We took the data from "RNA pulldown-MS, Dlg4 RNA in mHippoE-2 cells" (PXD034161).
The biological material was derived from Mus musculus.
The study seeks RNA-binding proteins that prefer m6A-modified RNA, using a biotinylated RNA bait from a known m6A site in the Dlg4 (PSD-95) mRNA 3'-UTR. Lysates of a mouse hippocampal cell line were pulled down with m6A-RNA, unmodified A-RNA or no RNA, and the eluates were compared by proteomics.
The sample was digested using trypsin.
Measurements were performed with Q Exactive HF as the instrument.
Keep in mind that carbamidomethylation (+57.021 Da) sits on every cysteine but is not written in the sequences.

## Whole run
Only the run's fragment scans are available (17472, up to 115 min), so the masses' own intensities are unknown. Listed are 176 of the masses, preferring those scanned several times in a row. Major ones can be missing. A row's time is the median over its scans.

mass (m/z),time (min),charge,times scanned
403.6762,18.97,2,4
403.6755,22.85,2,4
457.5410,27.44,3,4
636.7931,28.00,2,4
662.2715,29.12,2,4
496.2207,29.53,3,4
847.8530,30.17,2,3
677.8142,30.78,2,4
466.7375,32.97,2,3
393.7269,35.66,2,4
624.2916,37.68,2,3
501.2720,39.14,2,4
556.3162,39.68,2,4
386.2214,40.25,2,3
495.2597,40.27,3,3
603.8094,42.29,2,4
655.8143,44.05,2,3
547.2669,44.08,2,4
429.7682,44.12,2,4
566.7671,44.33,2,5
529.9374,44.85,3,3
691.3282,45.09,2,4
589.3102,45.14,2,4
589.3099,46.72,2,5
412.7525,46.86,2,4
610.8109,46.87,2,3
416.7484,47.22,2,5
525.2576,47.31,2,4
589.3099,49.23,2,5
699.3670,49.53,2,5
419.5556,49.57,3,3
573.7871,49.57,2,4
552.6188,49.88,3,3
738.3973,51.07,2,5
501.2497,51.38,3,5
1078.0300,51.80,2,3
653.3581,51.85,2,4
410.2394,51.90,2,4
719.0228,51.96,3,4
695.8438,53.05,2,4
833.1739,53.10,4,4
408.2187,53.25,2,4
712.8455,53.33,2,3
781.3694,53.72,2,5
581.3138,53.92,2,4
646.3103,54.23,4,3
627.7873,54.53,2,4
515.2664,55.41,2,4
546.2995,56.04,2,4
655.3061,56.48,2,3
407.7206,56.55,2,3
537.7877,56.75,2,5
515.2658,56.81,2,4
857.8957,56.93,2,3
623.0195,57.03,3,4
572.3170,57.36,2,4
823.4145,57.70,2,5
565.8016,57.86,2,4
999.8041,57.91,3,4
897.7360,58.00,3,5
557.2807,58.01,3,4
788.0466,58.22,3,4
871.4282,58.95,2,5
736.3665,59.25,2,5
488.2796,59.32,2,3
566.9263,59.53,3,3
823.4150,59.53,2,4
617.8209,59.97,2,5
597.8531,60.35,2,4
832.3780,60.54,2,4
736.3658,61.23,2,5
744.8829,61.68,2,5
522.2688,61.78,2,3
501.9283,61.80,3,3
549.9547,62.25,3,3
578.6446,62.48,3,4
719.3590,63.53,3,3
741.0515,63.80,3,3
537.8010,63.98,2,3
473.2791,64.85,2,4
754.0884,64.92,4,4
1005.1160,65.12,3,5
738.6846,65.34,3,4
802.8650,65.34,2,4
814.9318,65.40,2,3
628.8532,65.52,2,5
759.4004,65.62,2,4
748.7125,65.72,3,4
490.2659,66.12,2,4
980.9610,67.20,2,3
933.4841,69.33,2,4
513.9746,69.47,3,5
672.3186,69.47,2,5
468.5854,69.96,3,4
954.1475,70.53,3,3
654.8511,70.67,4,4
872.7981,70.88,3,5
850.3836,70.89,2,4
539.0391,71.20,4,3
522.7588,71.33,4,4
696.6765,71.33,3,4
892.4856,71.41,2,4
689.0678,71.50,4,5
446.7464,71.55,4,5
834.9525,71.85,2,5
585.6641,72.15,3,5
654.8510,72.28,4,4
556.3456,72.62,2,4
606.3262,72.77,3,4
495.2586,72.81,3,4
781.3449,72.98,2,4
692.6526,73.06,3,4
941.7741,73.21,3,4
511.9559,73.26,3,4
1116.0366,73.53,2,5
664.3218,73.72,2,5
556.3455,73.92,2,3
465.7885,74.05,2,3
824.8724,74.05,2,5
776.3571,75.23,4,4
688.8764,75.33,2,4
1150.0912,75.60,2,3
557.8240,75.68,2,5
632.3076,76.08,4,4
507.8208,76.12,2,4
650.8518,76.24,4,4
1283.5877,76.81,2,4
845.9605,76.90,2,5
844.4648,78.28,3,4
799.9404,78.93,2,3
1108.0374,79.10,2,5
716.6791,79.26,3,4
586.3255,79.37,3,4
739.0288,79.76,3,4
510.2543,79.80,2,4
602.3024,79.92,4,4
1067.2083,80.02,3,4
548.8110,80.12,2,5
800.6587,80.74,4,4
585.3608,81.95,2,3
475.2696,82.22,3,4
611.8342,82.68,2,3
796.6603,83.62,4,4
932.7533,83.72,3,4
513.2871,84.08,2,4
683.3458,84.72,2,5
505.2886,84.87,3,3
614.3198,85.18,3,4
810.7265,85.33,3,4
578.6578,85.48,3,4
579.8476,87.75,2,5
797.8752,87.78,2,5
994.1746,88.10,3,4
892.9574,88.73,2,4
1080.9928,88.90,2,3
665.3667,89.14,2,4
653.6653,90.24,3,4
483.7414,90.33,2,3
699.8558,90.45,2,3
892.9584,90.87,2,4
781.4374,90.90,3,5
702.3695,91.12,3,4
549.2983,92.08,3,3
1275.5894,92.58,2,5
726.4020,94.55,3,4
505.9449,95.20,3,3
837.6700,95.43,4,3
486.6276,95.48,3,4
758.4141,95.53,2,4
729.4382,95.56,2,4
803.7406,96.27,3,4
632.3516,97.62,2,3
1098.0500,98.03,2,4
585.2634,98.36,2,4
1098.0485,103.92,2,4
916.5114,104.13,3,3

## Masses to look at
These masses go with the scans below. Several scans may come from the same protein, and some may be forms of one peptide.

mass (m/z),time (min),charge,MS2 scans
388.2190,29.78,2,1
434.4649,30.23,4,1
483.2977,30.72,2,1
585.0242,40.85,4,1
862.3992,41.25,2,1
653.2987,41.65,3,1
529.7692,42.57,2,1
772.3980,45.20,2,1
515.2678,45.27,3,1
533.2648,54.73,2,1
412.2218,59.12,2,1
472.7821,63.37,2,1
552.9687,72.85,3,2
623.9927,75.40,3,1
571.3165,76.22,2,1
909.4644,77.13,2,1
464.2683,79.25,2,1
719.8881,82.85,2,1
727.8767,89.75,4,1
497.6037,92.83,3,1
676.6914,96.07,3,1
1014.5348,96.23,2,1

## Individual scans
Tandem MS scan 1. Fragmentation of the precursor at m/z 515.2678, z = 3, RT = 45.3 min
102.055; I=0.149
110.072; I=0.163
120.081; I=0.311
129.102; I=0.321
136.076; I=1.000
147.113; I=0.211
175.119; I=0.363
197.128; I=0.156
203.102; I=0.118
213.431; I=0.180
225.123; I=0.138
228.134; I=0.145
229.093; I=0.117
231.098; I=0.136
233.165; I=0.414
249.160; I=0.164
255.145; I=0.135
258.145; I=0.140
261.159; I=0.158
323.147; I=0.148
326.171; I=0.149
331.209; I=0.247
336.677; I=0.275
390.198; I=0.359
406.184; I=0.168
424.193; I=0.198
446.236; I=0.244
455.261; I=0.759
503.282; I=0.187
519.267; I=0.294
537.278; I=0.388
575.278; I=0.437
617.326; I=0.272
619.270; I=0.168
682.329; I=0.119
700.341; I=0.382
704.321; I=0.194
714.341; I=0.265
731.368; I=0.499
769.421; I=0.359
Marked peaks: 102.055 -> Imm-E | 110.072 -> Imm-H | 129.102 -> y(1)-H2O | 136.076 -> Imm-Y | 147.113 -> y(1) | 228.134 -> internal IN | 229.093 -> internal NN | 258.145 -> y(2)-H2O | 323.147 -> b(3) | 390.198 -> y(3) | 406.184 -> b(4)-H2O | 424.193 -> b(4) | 455.261 -> internal INNL | 503.282 -> y(4) | 519.267 -> b(5)-H2O | 537.278 -> b(5) | 617.326 -> y(5) | 682.329 -> b(6)-H2O | 700.341 -> b(6) | 714.341 -> y(6)-NH3 | 731.368 -> y(6)
Best hit: ANHTIYINNLNEK
Est. probability: 0.99

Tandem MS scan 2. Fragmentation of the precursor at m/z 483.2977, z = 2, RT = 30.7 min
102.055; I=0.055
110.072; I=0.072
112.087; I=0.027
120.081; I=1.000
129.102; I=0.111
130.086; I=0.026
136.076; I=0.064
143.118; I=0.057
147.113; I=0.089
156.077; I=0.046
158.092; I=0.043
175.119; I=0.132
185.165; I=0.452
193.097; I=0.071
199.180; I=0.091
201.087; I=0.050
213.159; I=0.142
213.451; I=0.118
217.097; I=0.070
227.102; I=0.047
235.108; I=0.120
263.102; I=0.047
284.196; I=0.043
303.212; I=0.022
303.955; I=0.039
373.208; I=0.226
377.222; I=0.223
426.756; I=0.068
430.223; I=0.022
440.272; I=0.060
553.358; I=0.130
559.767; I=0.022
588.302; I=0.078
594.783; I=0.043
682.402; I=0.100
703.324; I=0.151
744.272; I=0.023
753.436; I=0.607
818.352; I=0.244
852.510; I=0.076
Marked peaks: 102.055 -> Imm-E | 110.072 -> Imm-H | 112.087 -> Imm-R-NH3 | 158.092 -> y(1)-NH3 | 175.119 -> y(1) | 185.165 -> a(2) | 201.087 -> internal AE | 213.159 -> b(2) | 284.196 -> b(3) | 303.212 -> y(2) | 377.222 -> y(6)++ | 426.756 -> y(7)++ | 440.272 -> y(3) | 553.358 -> y(4) | 682.402 -> y(5) | 753.436 -> y(6) | 852.510 -> y(7)
Best hit: LVAELHKR
Est. probability: 0.99

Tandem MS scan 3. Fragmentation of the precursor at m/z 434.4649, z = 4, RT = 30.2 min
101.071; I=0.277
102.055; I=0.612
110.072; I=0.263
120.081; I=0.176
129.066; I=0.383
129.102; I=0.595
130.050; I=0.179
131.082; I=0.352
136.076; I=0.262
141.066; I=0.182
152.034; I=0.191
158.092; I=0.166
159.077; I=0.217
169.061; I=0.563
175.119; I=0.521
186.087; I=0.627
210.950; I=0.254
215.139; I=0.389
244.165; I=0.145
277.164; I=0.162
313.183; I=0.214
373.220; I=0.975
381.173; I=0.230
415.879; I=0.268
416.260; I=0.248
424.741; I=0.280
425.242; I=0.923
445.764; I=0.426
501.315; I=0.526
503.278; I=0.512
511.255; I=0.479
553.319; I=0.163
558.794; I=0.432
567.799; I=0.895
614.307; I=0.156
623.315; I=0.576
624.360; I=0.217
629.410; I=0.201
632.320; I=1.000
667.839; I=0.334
Marked peaks: 101.071 -> Imm-Q | 102.055 -> Imm-E | 120.081 -> Imm-F | 131.082 -> internal SA-CO | 141.066 -> internal SA-H2O | 158.092 -> a(2) | 159.077 -> internal SA | 169.061 -> b(2)-NH3 | 175.119 -> y(1) | 186.087 -> b(2) | 373.220 -> y(3) | 445.764 -> y(7)++ | 501.315 -> y(4) | 503.278 -> y(8)++ | 558.794 -> y(9)-H2O++ | 567.799 -> y(9)++ | 623.315 -> y(10)-H2O++ | 629.410 -> y(5) | 632.320 -> y(10)++ | 667.839 -> y(11)++
Best hit: GQQSAEEDNFKKPTR
Est. probability: 0.99

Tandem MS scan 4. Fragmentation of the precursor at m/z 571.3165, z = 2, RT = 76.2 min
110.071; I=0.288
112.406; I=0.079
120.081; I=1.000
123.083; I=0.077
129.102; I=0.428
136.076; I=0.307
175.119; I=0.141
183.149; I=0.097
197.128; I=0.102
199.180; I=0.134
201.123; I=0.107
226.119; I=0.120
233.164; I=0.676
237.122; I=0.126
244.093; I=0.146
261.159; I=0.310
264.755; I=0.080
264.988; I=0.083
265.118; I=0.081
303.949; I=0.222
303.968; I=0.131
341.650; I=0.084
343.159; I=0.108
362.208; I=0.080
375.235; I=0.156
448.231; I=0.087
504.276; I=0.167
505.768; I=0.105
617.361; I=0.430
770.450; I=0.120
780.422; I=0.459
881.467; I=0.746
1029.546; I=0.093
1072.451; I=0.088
Marked peaks: 120.081 -> Imm-F | 136.076 -> Imm-Y | 175.119 -> y(1) | 201.123 -> internal SL | 233.164 -> a(2) | 237.122 -> internal TY-CO | 261.159 -> b(2) | 265.118 -> internal TY | 362.208 -> b(3) | 375.235 -> y(3) | 504.276 -> y(4) | 505.768 -> y(8)-H2O++ | 617.361 -> y(5) | 780.422 -> y(6) | 881.467 -> y(7)
Best hit: LFTYLESLR
Est. probability: 0.99

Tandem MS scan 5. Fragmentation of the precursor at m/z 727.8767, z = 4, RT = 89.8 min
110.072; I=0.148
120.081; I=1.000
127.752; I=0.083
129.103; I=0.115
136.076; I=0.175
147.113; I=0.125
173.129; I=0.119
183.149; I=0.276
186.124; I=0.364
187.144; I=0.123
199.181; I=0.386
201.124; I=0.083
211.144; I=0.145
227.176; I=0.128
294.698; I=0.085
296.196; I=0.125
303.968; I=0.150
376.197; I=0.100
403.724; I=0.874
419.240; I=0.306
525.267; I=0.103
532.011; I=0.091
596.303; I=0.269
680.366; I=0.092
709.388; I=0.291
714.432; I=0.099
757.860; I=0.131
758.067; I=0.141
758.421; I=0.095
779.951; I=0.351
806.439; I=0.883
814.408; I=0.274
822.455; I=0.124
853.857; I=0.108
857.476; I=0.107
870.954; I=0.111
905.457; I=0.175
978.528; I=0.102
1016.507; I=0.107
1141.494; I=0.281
Marked peaks: 110.072 -> Imm-H | 120.081 -> Imm-F | 129.103 -> y(1)-H2O | 136.076 -> Imm-Y | 147.113 -> y(1) | 173.129 -> internal LS-CO | 183.149 -> internal PL-CO | 186.124 -> internal GK | 199.181 -> internal IL-CO | 201.124 -> internal LS | 211.144 -> internal PL | 227.176 -> internal IL | 403.724 -> y(7)++ | 525.267 -> y(4) | 596.303 -> y(5) | 709.388 -> y(6) | 757.860 -> b(13)++ | 806.439 -> y(7) | 814.408 -> b(14)++ | 870.954 -> b(15)++ | 905.457 -> b(16)-H2O++ | 1016.507 -> b(18)++
Best hit: GEGKPLEVFQYEHILSFGAPLANTYK
Est. probability: 0.90

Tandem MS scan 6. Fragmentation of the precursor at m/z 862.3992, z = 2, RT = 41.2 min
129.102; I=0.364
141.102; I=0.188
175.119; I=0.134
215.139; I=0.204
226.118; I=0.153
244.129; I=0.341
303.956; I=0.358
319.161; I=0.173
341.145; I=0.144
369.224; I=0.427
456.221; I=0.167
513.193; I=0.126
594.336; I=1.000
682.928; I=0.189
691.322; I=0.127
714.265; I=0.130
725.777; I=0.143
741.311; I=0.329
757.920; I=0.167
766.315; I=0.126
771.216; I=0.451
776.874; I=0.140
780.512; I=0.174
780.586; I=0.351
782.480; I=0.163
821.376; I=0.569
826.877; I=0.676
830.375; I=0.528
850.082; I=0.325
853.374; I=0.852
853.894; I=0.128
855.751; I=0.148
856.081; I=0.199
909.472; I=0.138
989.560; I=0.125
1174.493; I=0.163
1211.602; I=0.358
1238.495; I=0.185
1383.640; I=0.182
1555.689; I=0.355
Marked peaks: 141.102 -> a(2) | 175.119 -> y(1) | 226.118 -> b(3) | 341.145 -> b(4) | 369.224 -> y(3) | 513.193 -> b(6) | 594.336 -> y(5) | 714.265 -> b(9) | 826.877 -> y(17)++ | 909.472 -> y(8) | 1211.602 -> y(12) | 1383.640 -> y(14) | 1555.689 -> y(16)
Best hit: APGN(+0.98)GDGGSTSEVPQPPR
Est. probability: 0.99

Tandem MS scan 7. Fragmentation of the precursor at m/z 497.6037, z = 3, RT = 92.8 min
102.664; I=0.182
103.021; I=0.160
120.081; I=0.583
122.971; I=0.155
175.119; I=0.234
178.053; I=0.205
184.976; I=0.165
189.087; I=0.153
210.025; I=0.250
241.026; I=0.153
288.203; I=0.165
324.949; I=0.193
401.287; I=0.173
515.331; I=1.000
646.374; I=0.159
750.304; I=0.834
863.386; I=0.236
Marked peaks: 120.081 -> Imm-F | 175.119 -> y(1) | 189.087 -> a(2) | 288.203 -> y(2) | 401.287 -> y(3) | 515.331 -> y(4) | 750.304 -> b(6) | 863.386 -> b(7)
Best hit: DTFRDDLLNLLR
Est. probability: 0.99

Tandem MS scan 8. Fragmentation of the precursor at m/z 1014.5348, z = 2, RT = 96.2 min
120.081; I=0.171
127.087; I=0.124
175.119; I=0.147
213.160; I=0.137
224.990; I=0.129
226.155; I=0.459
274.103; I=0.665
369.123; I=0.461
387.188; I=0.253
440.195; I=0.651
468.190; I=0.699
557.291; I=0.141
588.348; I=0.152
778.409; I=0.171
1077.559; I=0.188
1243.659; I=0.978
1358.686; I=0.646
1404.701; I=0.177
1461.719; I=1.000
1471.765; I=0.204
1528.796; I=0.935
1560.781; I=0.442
Marked peaks: 175.119 -> y(1) | 274.103 -> b(3) | 387.188 -> b(4) | 557.291 -> b(6) | 588.348 -> y(5) | 1243.659 -> y(11) | 1358.686 -> y(12) | 1471.765 -> y(13) | 1528.796 -> y(14)
Best hit: SADLLGLDPTQLTDALTQR
Est. probability: 0.90

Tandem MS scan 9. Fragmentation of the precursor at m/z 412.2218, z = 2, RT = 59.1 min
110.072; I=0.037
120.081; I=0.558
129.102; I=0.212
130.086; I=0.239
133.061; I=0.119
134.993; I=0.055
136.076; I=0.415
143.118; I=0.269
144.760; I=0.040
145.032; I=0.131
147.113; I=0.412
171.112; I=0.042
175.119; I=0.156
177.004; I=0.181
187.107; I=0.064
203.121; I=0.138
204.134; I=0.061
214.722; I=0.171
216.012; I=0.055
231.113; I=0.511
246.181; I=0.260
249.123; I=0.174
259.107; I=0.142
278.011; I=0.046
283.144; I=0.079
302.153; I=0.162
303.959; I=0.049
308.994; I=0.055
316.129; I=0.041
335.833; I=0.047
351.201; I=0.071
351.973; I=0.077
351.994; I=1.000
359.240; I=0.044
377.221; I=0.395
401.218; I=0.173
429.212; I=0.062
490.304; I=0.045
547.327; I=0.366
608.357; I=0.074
Marked peaks: 120.081 -> Imm-F | 129.102 -> y(1)-H2O | 130.086 -> y(1)-NH3 | 147.113 -> y(1) | 246.181 -> y(2) | 249.123 -> a(2) | 259.107 -> b(2)-H2O | 302.153 -> internal GIM | 316.129 -> b(3)-H2O | 377.221 -> y(3) | 401.218 -> internal GIMV | 429.212 -> b(4)-H2O | 490.304 -> y(4) | 547.327 -> y(5)
Best hit: EFGIMVK
Est. probability: 0.95

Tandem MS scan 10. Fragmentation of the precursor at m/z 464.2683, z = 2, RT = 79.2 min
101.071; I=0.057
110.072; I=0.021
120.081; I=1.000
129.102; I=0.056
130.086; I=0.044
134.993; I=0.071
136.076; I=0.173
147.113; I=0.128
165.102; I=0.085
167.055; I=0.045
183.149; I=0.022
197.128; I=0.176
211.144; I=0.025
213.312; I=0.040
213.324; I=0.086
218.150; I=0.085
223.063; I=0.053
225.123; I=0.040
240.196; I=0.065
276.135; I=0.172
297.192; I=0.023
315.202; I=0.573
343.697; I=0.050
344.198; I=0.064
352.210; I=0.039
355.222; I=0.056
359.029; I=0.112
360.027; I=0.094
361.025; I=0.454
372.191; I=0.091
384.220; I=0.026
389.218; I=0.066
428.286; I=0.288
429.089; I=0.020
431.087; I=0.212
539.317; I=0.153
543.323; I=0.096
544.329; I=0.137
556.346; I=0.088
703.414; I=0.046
Marked peaks: 101.071 -> Imm-Q | 120.081 -> Imm-F | 129.102 -> y(1)-H2O | 130.086 -> y(1)-NH3 | 147.113 -> y(1) | 183.149 -> internal LP-CO | 197.128 -> a(2) | 211.144 -> internal LP | 218.150 -> y(2) | 225.123 -> b(2) | 276.135 -> internal FQ | 297.192 -> y(3)-H2O | 315.202 -> y(3) | 343.697 -> y(6)-NH3++ | 344.198 -> a(3) | 352.210 -> y(6)++ | 372.191 -> b(3) | 389.218 -> internal LFQ | 428.286 -> y(4) | 539.317 -> y(5)-NH3 | 556.346 -> y(5) | 703.414 -> y(6)
Best hit: (-17.03)-QLFQLPAK
Est. probability: 0.99

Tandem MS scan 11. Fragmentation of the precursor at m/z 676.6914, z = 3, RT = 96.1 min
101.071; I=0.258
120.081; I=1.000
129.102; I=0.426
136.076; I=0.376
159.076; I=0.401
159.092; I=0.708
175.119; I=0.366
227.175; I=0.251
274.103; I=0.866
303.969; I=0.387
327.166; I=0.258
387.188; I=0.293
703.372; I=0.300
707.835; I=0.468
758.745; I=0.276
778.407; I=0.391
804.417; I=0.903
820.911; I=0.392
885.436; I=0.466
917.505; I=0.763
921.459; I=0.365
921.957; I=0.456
The same neutral mass as scan 8, at another charge and at about the same time. The peaks in common include scan 8's b(3), b(4) and y(1).
Marked peaks: 101.071 -> Imm-Q | 159.076 -> b(2) | 175.119 -> y(1) | 274.103 -> b(3) | 327.166 -> internal PTQ | 387.188 -> b(4) | 703.372 -> y(6) | 804.417 -> y(7) | 917.505 -> y(8)
Best hit: SADLLGLDPTQLTDALTQR
Est. probability: 0.90

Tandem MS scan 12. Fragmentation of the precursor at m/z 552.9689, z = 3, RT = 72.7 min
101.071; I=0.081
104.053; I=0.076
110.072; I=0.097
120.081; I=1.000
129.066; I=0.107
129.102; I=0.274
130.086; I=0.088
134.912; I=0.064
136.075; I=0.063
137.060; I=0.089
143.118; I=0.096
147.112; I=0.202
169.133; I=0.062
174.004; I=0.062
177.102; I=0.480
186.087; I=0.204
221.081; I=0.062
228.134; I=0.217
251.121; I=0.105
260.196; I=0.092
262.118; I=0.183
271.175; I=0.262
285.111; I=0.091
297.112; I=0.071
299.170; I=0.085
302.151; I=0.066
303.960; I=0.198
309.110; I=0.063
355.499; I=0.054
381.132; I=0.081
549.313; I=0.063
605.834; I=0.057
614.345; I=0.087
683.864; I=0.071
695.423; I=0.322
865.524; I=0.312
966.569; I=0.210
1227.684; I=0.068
Marked peaks: 101.071 -> a(2) | 104.053 -> Imm-M | 110.072 -> Imm-H | 120.081 -> Imm-F | 129.066 -> b(2) | 129.102 -> y(1)-H2O | 130.086 -> y(1)-NH3 | 147.112 -> y(1) | 186.087 -> b(3) | 228.134 -> internal GGL | 260.196 -> y(2) | 262.118 -> internal FN | 271.175 -> a(4) | 299.170 -> b(4) | 302.151 -> internal GLM | 605.834 -> y(11)-NH3++ | 614.345 -> y(11)++ | 695.423 -> y(6) | 865.524 -> y(8) | 966.569 -> y(9) | 1227.684 -> y(11)
Best hit: AGGLMFNTGIGQHILK
Est. probability: 0.99

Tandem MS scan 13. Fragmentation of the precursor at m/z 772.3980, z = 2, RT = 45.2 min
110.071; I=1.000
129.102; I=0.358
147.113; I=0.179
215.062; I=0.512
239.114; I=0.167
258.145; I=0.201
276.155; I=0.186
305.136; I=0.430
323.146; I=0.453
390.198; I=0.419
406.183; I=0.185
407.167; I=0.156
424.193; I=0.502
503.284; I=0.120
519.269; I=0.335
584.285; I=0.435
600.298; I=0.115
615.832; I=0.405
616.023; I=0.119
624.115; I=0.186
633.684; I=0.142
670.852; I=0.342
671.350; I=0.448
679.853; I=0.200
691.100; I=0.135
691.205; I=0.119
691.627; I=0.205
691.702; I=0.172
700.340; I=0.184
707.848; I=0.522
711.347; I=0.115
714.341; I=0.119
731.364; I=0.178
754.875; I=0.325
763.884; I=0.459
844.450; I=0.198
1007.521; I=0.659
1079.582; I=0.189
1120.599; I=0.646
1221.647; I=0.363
Same neutral mass as scan 1, at another charge and at about the same time. The peaks in common include that scan's b(3), b(4), b(6), y(1), y(3), y(4) and y(6).
Marked peaks: 110.071 -> Imm-H | 129.102 -> y(1)-H2O | 147.113 -> y(1) | 239.114 -> internal HT | 258.145 -> y(2)-H2O | 276.155 -> y(2) | 305.136 -> b(3)-H2O | 323.146 -> b(3) | 390.198 -> y(3) | 406.183 -> b(4)-H2O | 407.167 -> b(4)-NH3 | 424.193 -> b(4) | 503.284 -> y(4) | 519.269 -> b(5)-H2O | 600.298 -> y(5)-NH3 | 670.852 -> y(11)-H2O++ | 671.350 -> y(11)-H2O++ iso1 | 679.853 -> y(11)++ | 700.340 -> b(6) | 714.341 -> y(6)-NH3 | 731.364 -> y(6) | 763.884 -> parent-NH3++ | 844.450 -> y(7) | 1007.521 -> y(8) | 1120.599 -> y(9) | 1221.647 -> y(10)
Best hit: ANHTIYINNLNEK
Est. probability: 0.99

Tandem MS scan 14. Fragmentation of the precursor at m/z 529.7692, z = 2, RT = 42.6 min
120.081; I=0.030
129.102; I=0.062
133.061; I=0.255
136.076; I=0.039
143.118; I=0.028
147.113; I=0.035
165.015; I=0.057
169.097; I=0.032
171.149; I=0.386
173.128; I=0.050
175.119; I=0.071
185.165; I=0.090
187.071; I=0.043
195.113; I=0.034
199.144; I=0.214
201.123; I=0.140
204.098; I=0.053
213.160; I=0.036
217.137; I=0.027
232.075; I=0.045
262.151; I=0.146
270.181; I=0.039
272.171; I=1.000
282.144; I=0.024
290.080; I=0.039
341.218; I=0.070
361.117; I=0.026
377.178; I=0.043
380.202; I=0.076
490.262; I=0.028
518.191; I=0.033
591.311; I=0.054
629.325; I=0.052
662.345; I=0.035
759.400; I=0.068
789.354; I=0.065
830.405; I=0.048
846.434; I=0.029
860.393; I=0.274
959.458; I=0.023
Marked peaks: 171.149 -> a(2) | 175.119 -> y(1) | 199.144 -> b(2) | 232.075 -> internal AC | 270.181 -> b(3) | 272.171 -> y(2) | 290.080 -> internal CE | 361.117 -> internal ACE | 518.191 -> internal CELD | 629.325 -> y(5) | 789.354 -> y(6) | 860.393 -> y(7) | 959.458 -> y(8)
Best hit: VVACELDPR
Est. probability: 0.99

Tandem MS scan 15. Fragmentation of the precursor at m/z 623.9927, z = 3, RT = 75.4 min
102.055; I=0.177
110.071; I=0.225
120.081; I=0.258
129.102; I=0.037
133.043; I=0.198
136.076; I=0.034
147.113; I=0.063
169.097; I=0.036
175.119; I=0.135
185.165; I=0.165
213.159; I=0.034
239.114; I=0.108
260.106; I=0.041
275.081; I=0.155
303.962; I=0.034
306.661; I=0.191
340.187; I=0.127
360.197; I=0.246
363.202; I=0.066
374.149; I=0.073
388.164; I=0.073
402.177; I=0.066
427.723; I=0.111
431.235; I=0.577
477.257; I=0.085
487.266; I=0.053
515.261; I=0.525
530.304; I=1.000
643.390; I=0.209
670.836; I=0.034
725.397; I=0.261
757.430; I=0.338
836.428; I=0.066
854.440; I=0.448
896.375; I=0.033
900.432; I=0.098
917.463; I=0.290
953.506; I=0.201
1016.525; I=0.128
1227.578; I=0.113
Marked peaks: 102.055 -> Imm-E | 110.071 -> Imm-H | 133.043 -> Imm-C(cam) | 136.076 -> Imm-Y | 175.119 -> y(1) | 185.165 -> internal IV-CO | 213.159 -> internal IV | 239.114 -> b(2) | 260.106 -> internal VC | 275.081 -> internal CN | 306.661 -> b(5)++ | 340.187 -> internal PLE | 360.197 -> y(3) | 363.202 -> b(6)++ | 374.149 -> internal VCN | 388.164 -> internal CNI | 402.177 -> b(3) | 427.723 -> b(7)++ | 431.235 -> y(4) | 477.257 -> b(8)++ | 487.266 -> a(4) | 515.261 -> b(4) | 530.304 -> y(5) | 643.390 -> y(6) | 670.836 -> b(11)++ | 725.397 -> b(6) | 757.430 -> y(7) | 836.428 -> b(7)-H2O | 854.440 -> b(7) | 900.432 -> y(8)-NH3 | 917.463 -> y(8) | 953.506 -> b(8) | 1016.525 -> y(9) | 1227.578 -> b(10)
Best hit: HTYLPLEVCNIVAGQR
Est. probability: 0.99

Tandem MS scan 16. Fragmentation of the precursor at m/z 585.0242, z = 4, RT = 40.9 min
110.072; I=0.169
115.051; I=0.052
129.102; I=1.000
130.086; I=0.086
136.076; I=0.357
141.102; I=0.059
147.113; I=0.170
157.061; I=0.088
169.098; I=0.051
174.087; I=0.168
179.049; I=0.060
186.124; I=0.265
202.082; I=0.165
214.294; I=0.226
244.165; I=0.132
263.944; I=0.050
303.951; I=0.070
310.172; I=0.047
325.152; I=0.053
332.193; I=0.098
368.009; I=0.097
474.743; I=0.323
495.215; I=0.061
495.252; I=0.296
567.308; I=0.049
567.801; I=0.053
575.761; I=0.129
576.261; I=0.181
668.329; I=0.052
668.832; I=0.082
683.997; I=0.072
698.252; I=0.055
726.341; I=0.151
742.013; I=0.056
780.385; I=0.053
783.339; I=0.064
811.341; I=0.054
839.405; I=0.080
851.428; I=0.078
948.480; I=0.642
Marked peaks: no ion series assigned
Best hit: unassigned

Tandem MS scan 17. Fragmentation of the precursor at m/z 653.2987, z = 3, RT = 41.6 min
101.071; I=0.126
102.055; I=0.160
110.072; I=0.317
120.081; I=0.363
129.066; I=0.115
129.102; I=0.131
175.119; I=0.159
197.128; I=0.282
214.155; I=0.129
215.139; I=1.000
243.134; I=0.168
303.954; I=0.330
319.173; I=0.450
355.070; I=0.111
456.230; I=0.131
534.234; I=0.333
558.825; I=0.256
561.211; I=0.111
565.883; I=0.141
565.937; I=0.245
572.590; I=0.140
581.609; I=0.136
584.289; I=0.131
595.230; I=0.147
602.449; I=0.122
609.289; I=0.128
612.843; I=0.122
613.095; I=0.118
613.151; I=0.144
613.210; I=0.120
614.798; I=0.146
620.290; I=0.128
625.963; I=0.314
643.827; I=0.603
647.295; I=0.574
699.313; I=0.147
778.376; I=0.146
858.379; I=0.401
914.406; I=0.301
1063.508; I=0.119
Marked peaks: 101.071 -> Imm-Q | 102.055 -> a(1) | 110.072 -> Imm-H | 120.081 -> Imm-F | 129.066 -> internal AG | 175.119 -> y(1) | 215.139 -> a(2) | 243.134 -> b(2) | 319.173 -> y(3) | 456.230 -> y(4) | 572.590 -> y(15)+++ | 584.289 -> y(5) | 647.295 -> parent-H2O+++ | 699.313 -> y(6) | 858.379 -> y(15)++ | 914.406 -> y(8)
Best hit: EIAGHIM(+15.99)EFSQDQHGSR
Est. probability: 0.90

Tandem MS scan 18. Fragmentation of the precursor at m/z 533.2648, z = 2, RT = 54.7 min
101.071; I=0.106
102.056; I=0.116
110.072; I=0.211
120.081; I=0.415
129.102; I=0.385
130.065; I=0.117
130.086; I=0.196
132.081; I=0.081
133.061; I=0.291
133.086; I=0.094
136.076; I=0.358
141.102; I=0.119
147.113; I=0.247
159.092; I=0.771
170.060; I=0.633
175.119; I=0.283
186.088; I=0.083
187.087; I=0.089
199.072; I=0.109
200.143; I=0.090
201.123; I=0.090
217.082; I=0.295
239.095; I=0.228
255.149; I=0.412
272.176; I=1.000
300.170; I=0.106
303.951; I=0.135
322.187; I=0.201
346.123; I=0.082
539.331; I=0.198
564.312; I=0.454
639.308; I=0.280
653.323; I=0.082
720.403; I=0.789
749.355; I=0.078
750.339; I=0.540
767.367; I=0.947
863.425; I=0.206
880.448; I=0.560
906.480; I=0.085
Marked peaks: 102.056 -> Imm-E | 120.081 -> Imm-F | 175.119 -> y(1) | 199.072 -> b(2)-H2O | 217.082 -> b(2) | 322.187 -> y(2) | 346.123 -> b(3) | 564.312 -> y(4) | 720.403 -> y(6)
Best hit: TN(+0.98)EGVIEFR
Est. probability: 0.99

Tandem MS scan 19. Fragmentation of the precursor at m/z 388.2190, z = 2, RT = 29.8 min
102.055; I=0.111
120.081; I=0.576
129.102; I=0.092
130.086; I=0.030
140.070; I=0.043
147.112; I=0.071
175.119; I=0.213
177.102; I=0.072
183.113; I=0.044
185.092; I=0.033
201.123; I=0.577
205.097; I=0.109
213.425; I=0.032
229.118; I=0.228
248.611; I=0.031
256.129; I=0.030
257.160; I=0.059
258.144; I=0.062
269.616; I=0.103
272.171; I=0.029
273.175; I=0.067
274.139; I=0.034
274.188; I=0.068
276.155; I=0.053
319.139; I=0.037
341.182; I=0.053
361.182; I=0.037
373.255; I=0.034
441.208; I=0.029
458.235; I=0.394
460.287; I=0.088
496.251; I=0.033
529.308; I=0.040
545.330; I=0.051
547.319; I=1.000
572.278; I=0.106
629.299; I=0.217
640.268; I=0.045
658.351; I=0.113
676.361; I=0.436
Marked peaks: 102.055 -> Imm-E | 175.119 -> y(1) | 201.123 -> a(2) | 229.118 -> b(2) | 256.129 -> internal SSV-H2O | 257.160 -> y(2)-NH3 | 274.139 -> internal SSV | 274.188 -> y(2) | 373.255 -> y(3) | 460.287 -> y(4) | 529.308 -> y(5)-H2O | 547.319 -> y(5) | 658.351 -> y(6)-H2O | 676.361 -> y(6)
Best hit: VESSVVR
Est. probability: 0.99
Apparently also in the isolation window: FGNPGER [z=2] - 205.097 -> b(2) | 319.139 -> b(3) | 361.182 -> y(3) | 458.235 -> y(4) | 572.278 -> y(5) | 629.299 -> y(6)

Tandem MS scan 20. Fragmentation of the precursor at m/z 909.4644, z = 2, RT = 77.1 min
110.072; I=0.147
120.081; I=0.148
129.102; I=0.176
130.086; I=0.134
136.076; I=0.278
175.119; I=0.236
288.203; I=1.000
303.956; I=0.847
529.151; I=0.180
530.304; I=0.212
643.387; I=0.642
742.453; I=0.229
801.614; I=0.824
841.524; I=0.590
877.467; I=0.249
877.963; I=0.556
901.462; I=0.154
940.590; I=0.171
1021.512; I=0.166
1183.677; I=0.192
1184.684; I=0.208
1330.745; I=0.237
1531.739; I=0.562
Marked peaks: 120.081 -> Imm-F | 175.119 -> y(1) | 288.203 -> y(2) | 530.304 -> y(4) | 643.387 -> y(5) | 742.453 -> y(6) | 841.524 -> y(7) | 877.467 -> parent-CH4SO++ | 940.590 -> y(8) | 1183.677 -> y(10) | 1184.684 -> y(10) iso1 | 1330.745 -> y(11)
Best hit: M(+15.99)PDQFDQVVVLNQLR
Est. probability: 0.99

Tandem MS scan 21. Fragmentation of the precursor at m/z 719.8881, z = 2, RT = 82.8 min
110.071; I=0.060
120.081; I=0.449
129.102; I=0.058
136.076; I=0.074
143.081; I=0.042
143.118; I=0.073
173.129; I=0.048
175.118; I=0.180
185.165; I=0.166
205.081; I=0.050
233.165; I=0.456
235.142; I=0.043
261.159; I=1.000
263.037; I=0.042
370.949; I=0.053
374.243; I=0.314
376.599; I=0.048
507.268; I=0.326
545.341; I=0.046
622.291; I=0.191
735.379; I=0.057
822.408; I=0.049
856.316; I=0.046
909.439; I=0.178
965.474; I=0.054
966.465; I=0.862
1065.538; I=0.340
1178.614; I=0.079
Marked peaks: 120.081 -> Imm-F | 175.118 -> y(1) | 233.165 -> a(2) | 261.159 -> b(2) | 374.243 -> b(3) | 507.268 -> y(5) | 622.291 -> y(6) | 735.379 -> y(7) | 822.408 -> y(8) | 909.439 -> y(9) | 966.465 -> y(10) | 1065.538 -> y(11) | 1178.614 -> y(12)
Best hit: LFLVGSSLN(+0.98)GFGAR
Est. probability: 0.99

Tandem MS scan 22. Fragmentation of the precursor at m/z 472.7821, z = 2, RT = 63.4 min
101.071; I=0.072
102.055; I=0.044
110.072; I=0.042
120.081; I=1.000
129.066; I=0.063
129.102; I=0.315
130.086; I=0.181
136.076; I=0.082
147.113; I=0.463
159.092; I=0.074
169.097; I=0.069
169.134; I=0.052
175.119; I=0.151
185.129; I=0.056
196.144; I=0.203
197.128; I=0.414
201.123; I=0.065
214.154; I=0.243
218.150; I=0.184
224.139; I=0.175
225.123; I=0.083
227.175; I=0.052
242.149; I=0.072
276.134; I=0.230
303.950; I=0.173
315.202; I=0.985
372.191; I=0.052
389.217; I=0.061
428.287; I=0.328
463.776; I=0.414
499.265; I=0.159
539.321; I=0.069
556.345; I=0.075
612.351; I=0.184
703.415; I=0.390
Relative to scan 10, this peptide measures about 17.03 Da heavier. Shared peaks include that scan's y(1), y(2), y(3), y(4), y(5) and y(6). Shifted by that mass: that scan's b(2) to 242.149, b(3) to 389.217.
Marked peaks: 101.071 -> a(1) | 120.081 -> Imm-F | 129.102 -> y(1)-H2O | 130.086 -> y(1)-NH3 | 147.113 -> y(1) | 169.097 -> internal PA | 201.123 -> y(2)-NH3 | 214.154 -> a(2) | 218.150 -> y(2) | 224.139 -> b(2)-H2O | 225.123 -> b(2)-NH3 | 242.149 -> b(2) | 276.134 -> internal FQ | 315.202 -> y(3) | 372.191 -> b(3)-NH3 | 389.217 -> b(3) | 428.287 -> y(4) | 463.776 -> parent-H2O++ | 499.265 -> b(4)-H2O | 539.321 -> y(5)-NH3 | 556.345 -> y(5) | 612.351 -> b(5)-H2O | 703.415 -> y(6)
Best hit: QLFQLPAK
Est. probability: 0.99

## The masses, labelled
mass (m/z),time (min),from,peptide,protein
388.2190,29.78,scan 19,VESSVVR,Dimt1
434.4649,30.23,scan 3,GQQSAEEDNFKKPTR,Morf4l2
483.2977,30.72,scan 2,LVAELHKR,Dimt1
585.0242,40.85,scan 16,unknown,-
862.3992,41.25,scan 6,APGN(+0.98)GDGGSTSEVPQPPR,Morf4l2
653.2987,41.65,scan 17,EIAGHIM(+15.99)EFSQDQHGSR,Pum1
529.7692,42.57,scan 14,VVACELDPR,Dimt1
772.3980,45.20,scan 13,ANHTIYINNLNEK,Snrpa
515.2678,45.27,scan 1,ANHTIYINNLNEK,Snrpa
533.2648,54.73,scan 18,TN(+0.98)EGVIEFR,Srsf6
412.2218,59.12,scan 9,EFGIMVK,Ago2
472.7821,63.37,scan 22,QLFQLPAK,Morf4l2
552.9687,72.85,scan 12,AGGLMFNTGIGQHILK,Dimt1
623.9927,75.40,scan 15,HTYLPLEVCNIVAGQR,Ago2 (or a close relative)
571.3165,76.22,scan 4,LFTYLESLR,Diaph3
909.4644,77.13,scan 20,M(+15.99)PDQFDQVVVLNQLR,Myo10
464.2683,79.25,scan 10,(-17.03)-QLFQLPAK,Morf4l2
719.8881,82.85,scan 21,LFLVGSSLN(+0.98)GFGAR,Tent2
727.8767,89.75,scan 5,GEGKPLEVFQYEHILSFGAPLANTYK,Myo10
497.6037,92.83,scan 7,DTFRDDLLNLLR,Myo10
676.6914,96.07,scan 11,SADLLGLDPTQLTDALTQR,Myo10
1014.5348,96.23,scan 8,SADLLGLDPTQLTDALTQR,Myo10

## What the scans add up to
- Scans 2, 12, 14 and 19: 4 peptides of Dimethyladenosine transferase (Dimt1, Q9D0D4). These scans cover residues 25-40, 81-97 and 202-208 of its 313 residues.
- Scans 3, 6, 10 and 22: 3 peptides of Mortality factor 4-like protein 2 (Morf4l2, Q9R0Q4). These scans cover residues 12-26, 82-99 and 145-152 of its 288 residues.
- Scans 5, 7, 8, 11 and 20: 4 peptides of Unconventional myosin-X (Myo10, F8VQB6). These scans cover residues 358-376, 566-577, 644-658 and 1990-2015 of its 2062 residues.
- Scans 9 and 15: 2 peptides of Protein argonaute-2 (Ago2, Q8CJG0). These scans cover residues 337-352 and 397-403 of its 860 residues. 1 of the peptides could also come from a close relative.